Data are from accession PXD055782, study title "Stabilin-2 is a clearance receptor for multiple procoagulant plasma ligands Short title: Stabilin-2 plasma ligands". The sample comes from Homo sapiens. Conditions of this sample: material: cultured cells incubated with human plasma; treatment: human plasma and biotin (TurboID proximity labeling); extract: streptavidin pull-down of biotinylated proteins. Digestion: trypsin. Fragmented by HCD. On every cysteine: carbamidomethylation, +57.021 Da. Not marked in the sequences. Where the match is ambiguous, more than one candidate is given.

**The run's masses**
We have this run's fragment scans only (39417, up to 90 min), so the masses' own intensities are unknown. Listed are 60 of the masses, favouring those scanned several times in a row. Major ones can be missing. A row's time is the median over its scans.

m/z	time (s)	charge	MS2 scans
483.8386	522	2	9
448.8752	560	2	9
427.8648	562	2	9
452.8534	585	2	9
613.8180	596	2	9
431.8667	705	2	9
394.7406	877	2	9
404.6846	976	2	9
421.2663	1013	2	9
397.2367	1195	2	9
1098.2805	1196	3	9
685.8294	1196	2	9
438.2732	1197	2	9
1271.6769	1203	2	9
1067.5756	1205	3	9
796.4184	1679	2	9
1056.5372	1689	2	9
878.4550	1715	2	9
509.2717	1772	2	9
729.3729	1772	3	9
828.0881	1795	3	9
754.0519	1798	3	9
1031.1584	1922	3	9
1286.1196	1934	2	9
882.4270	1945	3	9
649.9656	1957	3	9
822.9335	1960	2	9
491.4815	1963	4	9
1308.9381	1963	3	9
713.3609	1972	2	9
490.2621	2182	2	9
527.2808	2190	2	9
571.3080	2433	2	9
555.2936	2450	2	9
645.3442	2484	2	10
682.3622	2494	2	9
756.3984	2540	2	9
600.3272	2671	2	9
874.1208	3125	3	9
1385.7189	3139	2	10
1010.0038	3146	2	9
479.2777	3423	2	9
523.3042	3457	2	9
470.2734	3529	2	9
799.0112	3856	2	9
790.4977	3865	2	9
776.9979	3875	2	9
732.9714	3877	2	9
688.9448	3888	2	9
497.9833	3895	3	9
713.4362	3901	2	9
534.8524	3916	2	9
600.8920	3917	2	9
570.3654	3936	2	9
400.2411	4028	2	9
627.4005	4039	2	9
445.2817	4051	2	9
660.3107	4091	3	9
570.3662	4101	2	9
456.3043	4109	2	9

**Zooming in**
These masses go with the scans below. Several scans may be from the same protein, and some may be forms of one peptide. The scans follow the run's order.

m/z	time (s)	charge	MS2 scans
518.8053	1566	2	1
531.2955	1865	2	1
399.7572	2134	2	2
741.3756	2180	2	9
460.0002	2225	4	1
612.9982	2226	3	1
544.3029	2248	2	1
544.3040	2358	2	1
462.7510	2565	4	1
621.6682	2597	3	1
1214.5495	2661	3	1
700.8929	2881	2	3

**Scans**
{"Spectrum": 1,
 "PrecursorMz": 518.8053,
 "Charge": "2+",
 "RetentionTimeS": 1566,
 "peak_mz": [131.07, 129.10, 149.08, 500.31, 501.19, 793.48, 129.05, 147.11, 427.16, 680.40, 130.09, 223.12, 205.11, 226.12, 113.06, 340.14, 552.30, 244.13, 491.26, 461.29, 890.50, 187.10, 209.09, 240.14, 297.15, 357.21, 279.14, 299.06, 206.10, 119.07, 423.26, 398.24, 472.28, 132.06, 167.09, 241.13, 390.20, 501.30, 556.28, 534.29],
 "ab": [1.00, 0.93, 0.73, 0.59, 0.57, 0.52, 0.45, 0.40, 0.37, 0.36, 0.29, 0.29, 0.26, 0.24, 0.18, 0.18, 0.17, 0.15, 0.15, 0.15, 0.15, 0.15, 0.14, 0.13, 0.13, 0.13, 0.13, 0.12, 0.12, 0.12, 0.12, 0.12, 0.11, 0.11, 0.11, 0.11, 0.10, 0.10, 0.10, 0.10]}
Ion assignments: 147.11 y1, 423.26 y3, 552.30 y4, 680.40 y5, 793.48 y6, 461.29 y7++, 244.13 b2, 357.21 b3, 890.50 b7, 129.10 y1-H2O, 130.09 y1-NH3, 534.29 y4-H2O, 226.12 b2-H2O
Putative peptide: DKLKEYLK - near certain
Protein: Stabilin-2 (STAB2, Q8WWQ8)

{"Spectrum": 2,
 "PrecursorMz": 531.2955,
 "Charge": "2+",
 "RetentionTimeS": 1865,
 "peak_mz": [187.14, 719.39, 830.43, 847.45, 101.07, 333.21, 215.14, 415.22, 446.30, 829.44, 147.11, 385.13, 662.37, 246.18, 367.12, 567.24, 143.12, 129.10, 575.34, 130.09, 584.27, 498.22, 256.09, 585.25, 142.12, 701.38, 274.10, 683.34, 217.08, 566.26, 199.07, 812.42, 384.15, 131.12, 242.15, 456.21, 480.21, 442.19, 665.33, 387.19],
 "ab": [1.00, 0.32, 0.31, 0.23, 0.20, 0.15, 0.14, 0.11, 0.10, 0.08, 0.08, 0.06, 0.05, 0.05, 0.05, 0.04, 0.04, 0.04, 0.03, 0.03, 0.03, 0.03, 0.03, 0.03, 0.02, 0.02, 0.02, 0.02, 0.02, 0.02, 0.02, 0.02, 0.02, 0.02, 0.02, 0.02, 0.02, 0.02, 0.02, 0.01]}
Ion assignments: 147.11 y1, 246.18 y2, 333.21 y3, 446.30 y4, 575.34 y5, 662.37 y6, 719.39 y7, 847.45 y8, 215.14 b2, 129.10 y1-H2O, 130.09 y1-NH3, 701.38 y7-H2O, 829.44 y8-H2O, 830.43 y8-NH3, 415.22 y8-H2O++, 187.14 a2, 199.07 int SE-H2O, 217.08 int SE, 242.15 int LQ, 256.09 int GSE-H2O, 274.10 int GSE, 387.19 int GSEL, 101.07 imm(Q)
Putative peptide: TLQGSELSVK - near certain
Protein: Stabilin-2 (STAB2, Q8WWQ8)

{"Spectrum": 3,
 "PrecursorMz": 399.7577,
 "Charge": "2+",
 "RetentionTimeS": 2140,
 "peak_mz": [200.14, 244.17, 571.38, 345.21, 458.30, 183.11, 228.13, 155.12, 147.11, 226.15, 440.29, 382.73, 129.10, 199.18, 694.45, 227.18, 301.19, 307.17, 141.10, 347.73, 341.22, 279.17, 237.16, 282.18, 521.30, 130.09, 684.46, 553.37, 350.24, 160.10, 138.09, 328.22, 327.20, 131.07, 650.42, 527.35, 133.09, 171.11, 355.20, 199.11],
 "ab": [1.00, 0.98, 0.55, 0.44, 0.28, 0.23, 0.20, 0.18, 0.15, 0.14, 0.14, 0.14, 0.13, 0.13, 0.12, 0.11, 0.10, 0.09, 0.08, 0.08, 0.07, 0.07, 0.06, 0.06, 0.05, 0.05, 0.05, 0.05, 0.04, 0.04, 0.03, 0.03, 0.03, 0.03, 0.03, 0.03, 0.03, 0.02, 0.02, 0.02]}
Ion assignments: 147.11 y1, 244.17 y2, 345.21 y3, 458.30 y4, 571.38 y5, 684.46 y6, 228.13 b2, 341.22 b3, 129.10 y1-H2O, 130.09 y1-NH3, 226.15 y2-H2O, 327.20 y3-H2O, 440.29 y4-H2O, 553.37 y5-H2O, 200.14 a2, 171.11 int TP-CO, 199.11 int TP, 199.18 int LL-CO, 227.18 int LL, 328.22 int LIT
Putative peptide: NLLITPK - near certain
Protein: Stabilin-2 (STAB2, Q8WWQ8)

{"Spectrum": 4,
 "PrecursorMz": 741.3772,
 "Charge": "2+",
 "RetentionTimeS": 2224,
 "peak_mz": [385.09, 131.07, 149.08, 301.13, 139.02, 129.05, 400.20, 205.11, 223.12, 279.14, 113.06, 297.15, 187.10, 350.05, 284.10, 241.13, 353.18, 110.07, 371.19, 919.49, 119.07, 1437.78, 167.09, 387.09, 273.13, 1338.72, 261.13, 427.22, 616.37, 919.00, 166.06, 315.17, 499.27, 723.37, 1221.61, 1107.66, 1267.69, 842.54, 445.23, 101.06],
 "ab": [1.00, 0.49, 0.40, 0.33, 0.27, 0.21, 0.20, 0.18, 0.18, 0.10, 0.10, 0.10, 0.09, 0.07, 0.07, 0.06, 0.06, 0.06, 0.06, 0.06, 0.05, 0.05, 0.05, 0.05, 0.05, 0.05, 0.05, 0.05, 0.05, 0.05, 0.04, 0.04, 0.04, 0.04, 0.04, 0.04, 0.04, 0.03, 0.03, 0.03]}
Ion assignments: 301.13 b2, 400.20 b3, 499.27 b4, 1221.61 b10, 273.13 a2, 110.07 imm(H)
Putative peptide: YHVVACHQLLLE - long shot
Protein: Stabilin-2 (STAB2, Q8WWQ8), if the peptide is right

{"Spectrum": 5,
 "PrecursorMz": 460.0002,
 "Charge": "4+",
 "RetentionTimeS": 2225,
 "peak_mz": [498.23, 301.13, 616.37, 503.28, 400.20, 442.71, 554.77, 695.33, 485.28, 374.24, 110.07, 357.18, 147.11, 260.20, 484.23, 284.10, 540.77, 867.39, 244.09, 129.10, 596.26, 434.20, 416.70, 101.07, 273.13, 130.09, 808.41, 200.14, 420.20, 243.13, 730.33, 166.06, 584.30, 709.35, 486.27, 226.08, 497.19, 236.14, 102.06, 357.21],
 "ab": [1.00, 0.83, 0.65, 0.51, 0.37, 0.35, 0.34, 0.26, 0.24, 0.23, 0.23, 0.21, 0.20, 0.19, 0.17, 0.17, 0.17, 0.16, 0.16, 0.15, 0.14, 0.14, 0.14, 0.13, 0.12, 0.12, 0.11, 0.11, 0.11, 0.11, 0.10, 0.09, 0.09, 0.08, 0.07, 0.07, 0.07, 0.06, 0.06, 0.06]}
Ion assignments: 147.11 y1, 260.20 y2, 374.24 y3, 503.28 y4, 616.37 y5, 301.13 b2, 400.20 b3, 730.33 b6, 867.39 b7, 434.20 b7++, 498.23 b8++, 554.77 b9++, 129.10 y1-H2O, 130.09 y1-NH3, 357.21 y3-NH3, 273.13 a2, 226.08 int EN-H2O, 243.13 int LE, 244.09 int EN, 357.18 int LEN, 497.19 int ACHQ, 101.07 imm(Q), 102.06 imm(E), 110.07 imm(H)
Putative peptide: YHVVACHQLLLENLK - near certain
Protein: Stabilin-2 (STAB2, Q8WWQ8)

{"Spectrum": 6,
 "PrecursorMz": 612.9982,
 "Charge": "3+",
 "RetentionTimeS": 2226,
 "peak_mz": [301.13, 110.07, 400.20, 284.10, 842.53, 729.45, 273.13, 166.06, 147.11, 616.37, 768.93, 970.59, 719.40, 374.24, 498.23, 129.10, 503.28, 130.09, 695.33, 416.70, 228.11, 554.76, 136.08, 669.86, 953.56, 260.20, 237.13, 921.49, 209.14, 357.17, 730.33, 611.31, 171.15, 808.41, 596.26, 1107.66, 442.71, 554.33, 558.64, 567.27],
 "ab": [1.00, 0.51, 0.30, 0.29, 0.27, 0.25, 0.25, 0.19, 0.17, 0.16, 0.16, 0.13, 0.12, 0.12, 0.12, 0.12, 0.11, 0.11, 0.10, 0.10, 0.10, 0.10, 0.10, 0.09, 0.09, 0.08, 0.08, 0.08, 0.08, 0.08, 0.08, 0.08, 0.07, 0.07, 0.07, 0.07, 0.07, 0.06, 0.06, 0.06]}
The same neutral mass as scan 5, at another charge and at about the same time. The peaks in common include that scan's b3, b6, b8++, y1, y2, y3, y4 and y5.
Ion assignments: 147.11 y1, 260.20 y2, 374.24 y3, 503.28 y4, 616.37 y5, 729.45 y6, 842.53 y7, 970.59 y8, 554.33 y9++, 669.86 y11++, 719.40 y12++, 768.93 y13++, 558.64 y14+++, 301.13 b2, 400.20 b3, 730.33 b6, 498.23 b8++, 611.31 b10++, 129.10 y1-H2O, 130.09 y1-NH3, 953.56 y8-NH3, 273.13 a2, 209.14 int HV-CO, 237.13 int HV, 110.07 imm(H), 136.08 imm(Y)
Putative peptide: YHVVACHQLLLENLK - near certain
Protein: Stabilin-2 (STAB2, Q8WWQ8)

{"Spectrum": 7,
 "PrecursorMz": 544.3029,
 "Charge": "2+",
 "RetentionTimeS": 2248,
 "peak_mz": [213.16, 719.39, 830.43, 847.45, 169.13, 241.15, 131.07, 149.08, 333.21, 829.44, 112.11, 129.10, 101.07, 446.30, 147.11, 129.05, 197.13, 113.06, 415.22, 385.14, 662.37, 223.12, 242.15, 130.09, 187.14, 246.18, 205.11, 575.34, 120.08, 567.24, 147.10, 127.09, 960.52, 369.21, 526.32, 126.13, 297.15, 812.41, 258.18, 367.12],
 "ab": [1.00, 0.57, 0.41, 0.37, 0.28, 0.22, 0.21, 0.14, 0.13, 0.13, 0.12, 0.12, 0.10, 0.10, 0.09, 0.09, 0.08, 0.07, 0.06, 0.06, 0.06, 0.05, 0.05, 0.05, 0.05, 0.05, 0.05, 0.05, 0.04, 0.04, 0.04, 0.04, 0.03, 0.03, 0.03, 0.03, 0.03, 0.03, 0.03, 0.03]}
Compared with scan 2, the neutral mass is about 26.01 Da heavier. Shared peaks include scan 2's y1, y2, y3, y4, y5, y6, y7 and y8. Moved by the same mass: that scan's b2 to 241.15.
Ion assignments: 147.11 y1, 246.18 y2, 333.21 y3, 446.30 y4, 575.34 y5, 662.37 y6, 719.39 y7, 847.45 y8, 241.15 b2, 369.21 b3, 129.10 y1-H2O, 130.09 y1-NH3, 829.44 y8-H2O, 830.43 y8-NH3, 415.22 y8-H2O++, 213.16 a2, 242.15 int LQ, 101.07 imm(Q)
Putative peptide: [Delta:H(2)C(2)]-TLQGSELSVK - likely
Protein: Stabilin-2 (STAB2, Q8WWQ8), if the peptide is right

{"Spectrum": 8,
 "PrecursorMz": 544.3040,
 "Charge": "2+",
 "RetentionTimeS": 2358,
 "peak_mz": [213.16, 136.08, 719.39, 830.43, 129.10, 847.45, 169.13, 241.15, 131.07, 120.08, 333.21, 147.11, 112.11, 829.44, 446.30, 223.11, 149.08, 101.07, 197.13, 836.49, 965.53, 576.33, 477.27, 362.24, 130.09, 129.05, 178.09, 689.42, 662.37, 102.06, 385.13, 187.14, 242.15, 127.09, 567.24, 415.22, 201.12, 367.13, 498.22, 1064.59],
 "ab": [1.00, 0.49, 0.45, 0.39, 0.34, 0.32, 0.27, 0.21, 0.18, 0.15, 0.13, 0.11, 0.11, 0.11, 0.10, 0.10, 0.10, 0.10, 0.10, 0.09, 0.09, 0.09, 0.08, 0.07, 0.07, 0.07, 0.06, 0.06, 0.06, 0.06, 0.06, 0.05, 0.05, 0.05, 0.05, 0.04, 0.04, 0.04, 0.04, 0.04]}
Compared with scan 2, this peptide measures about 26.02 Da heavier. The peaks in common include that scan's y1, y3, y4, y6, y7 and y8. Shifted by that mass: scan 2's b2 to 241.15.
Ion assignments: 147.11 y1, 333.21 y3, 446.30 y4, 662.37 y6, 719.39 y7, 847.45 y8, 241.15 b2, 129.10 y1-H2O, 130.09 y1-NH3, 829.44 y8-H2O, 830.43 y8-NH3, 415.22 y8-H2O++, 213.16 a2, 201.12 int LS, 242.15 int LQ, 101.07 imm(Q), 102.06 imm(E)
Putative peptide: [Delta:H(2)C(2)]-TLQGSELSVK - likely
Protein: Stabilin-2 (STAB2, Q8WWQ8), if the peptide is right

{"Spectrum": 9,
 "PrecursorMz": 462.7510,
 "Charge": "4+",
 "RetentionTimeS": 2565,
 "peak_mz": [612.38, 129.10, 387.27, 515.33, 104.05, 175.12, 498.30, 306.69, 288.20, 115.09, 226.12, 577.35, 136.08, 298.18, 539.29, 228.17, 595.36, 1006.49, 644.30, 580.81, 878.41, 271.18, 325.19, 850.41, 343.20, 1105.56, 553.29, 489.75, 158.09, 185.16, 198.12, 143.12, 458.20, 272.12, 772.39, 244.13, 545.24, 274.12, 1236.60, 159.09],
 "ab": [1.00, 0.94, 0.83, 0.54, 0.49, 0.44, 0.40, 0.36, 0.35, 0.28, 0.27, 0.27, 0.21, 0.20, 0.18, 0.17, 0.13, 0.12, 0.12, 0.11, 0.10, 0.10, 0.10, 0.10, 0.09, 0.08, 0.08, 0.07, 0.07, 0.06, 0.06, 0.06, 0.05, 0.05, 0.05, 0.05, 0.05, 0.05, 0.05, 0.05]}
Ion assignments: 175.12 y1, 288.20 y2, 387.27 y3, 515.33 y4, 612.38 y5, 306.69 y5++, 228.17 b2, 343.20 b3, 644.30 b5, 772.39 b6, 1105.56 b9, 553.29 b9++, 1236.60 b10, 158.09 y1-NH3, 271.18 y2-NH3, 498.30 y4-NH3, 595.36 y5-NH3, 298.18 y5-NH3++, 325.19 b3-H2O, 198.12 int PQ-CO, 226.12 int PQ, 244.13 int KD, 545.24 int KDWD, 104.05 imm(M), 136.08 imm(Y), 159.09 imm(W)
Putative peptide: VKDWDKYGLMPQVLR - very likely
Protein: Stabilin-2 (STAB2, Q8WWQ8)

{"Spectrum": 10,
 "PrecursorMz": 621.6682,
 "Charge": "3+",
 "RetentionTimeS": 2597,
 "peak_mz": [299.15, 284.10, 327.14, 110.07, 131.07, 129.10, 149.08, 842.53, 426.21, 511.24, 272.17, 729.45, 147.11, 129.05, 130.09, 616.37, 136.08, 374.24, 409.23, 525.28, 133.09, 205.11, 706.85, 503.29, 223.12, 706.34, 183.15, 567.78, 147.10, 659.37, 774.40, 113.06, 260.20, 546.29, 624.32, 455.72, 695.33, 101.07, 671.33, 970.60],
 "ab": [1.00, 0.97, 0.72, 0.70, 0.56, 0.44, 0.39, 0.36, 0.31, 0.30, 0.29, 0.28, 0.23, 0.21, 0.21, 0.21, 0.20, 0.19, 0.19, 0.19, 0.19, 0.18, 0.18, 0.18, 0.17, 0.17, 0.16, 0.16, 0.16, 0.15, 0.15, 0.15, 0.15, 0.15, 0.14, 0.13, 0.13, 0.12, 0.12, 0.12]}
Compared with scan 6, the neutral mass is about 26.01 Da heavier. Shared peaks include that scan's y1, y2, y3, y4, y5, y6, y7 and y8. Shifted by that mass, divided by the ion's charge: that scan's b2 to 327.14, b3 to 426.21, b8++ to 511.24, b10++ to 624.32.
Ion assignments: 147.11 y1, 260.20 y2, 374.24 y3, 503.29 y4, 616.37 y5, 729.45 y6, 842.53 y7, 970.60 y8, 327.14 b2, 426.21 b3, 525.28 b4, 511.24 b8++, 567.78 b9++, 624.32 b10++, 129.10 y1-H2O, 130.09 y1-NH3, 299.15 a2, 101.07 imm(Q), 110.07 imm(H), 136.08 imm(Y)
Putative peptide: [Delta:H(2)C(2)]-YHVVACHQLLLENLK - very likely
Protein: Stabilin-2 (STAB2, Q8WWQ8)

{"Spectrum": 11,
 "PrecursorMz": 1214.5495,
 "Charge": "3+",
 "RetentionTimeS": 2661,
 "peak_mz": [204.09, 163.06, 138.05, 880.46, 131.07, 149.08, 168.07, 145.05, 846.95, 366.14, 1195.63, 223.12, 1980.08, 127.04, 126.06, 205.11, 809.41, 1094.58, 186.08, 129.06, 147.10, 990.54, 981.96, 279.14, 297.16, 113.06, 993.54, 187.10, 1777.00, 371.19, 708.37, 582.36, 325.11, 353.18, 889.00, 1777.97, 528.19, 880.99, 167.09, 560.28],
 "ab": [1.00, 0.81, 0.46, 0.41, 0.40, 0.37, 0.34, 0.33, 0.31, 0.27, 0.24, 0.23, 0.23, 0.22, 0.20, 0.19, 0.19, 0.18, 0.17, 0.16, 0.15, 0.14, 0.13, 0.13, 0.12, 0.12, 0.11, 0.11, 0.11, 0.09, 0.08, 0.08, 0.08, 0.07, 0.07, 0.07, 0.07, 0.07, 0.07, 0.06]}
Ion assignments: 708.37 y6, 809.41 y7, 880.46 y8, 993.54 y9, 1094.58 y10, 1195.63 y11, 582.36 b5, 138.05 HexNAc fragment, 168.07 HexNAc-2H2O, 186.08 HexNAc-H2O, 204.09 HexNAc, 366.14 HexHexNAc, 528.19 Hex2HexNAc, 889.00 Y0++, 990.54 Y1++, 1777.00 Y0, 1980.08 Y1
Putative peptide: ILQN[Glycan:HexNAc2Hex9]LTTLATNNGYIK - very likely
Protein: Stabilin-2 (STAB2, Q8WWQ8)

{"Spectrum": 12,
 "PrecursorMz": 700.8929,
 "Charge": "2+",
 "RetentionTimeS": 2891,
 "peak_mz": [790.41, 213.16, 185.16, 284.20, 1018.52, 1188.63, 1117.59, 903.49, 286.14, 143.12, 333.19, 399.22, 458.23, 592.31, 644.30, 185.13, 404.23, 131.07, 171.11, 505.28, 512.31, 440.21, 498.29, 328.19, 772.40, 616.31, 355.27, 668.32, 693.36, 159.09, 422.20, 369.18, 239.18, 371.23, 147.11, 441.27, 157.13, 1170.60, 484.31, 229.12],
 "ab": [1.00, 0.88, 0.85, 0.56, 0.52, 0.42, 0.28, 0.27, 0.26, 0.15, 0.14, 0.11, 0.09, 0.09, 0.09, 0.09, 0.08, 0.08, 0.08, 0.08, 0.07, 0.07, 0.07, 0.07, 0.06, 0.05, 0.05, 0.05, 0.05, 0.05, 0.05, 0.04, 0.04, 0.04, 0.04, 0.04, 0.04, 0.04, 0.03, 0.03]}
Ion assignments: 147.11 y1, 333.19 y2, 404.23 y3, 505.28 y4, 592.31 y5, 693.36 y6, 790.41 y7, 903.49 y8, 1018.52 y9, 1117.59 y10, 1188.63 y11, 213.16 b2, 284.20 b3, 498.29 b5, 772.40 y7-H2O, 185.16 a2, 143.12 int AV-CO, 157.13 int LA-CO, 171.11 int AV, 185.13 int LA, 229.12 int DL, 286.14 int AVD, 328.19 int VDL, 399.22 int LAVD, 458.23 int PTSTA, 644.30 int PTSTAW, 159.09 imm(W)
Putative peptide: VLAVDLPTSTAWK - near certain
Protein: Stabilin-2 (STAB2, Q8WWQ8)

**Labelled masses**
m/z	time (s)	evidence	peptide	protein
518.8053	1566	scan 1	DKLKEYLK	STAB2
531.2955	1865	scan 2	TLQGSELSVK	STAB2
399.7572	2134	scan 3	NLLITPK	STAB2
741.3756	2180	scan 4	YHVVACHQLLLE (only a guess)	STAB2, if the peptide is right
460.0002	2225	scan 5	YHVVACHQLLLENLK	STAB2
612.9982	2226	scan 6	YHVVACHQLLLENLK	STAB2
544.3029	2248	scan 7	[Delta:H(2)C(2)]-TLQGSELSVK (uncertain)	STAB2, if the peptide is right
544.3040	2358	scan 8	[Delta:H(2)C(2)]-TLQGSELSVK (uncertain)	STAB2, if the peptide is right
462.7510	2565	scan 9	VKDWDKYGLMPQVLR	STAB2
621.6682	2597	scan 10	[Delta:H(2)C(2)]-YHVVACHQLLLENLK	STAB2
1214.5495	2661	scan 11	ILQN[Glycan:HexNAc2Hex9]LTTLATNNGYIK	STAB2
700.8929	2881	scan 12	VLAVDLPTSTAWK	STAB2

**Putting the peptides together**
- Scans 1, 2, 3, 5, 6, 9, 10, 11 and 12: 7 peptides of Stabilin-2 (STAB2, Q8WWQ8). These scans cover residues 1646-1675, 1728-1734, 1740-1755, 1805-1812 and 1821-1843 of its 2551 residues. Scans 4, 7 and 8 may belong here too.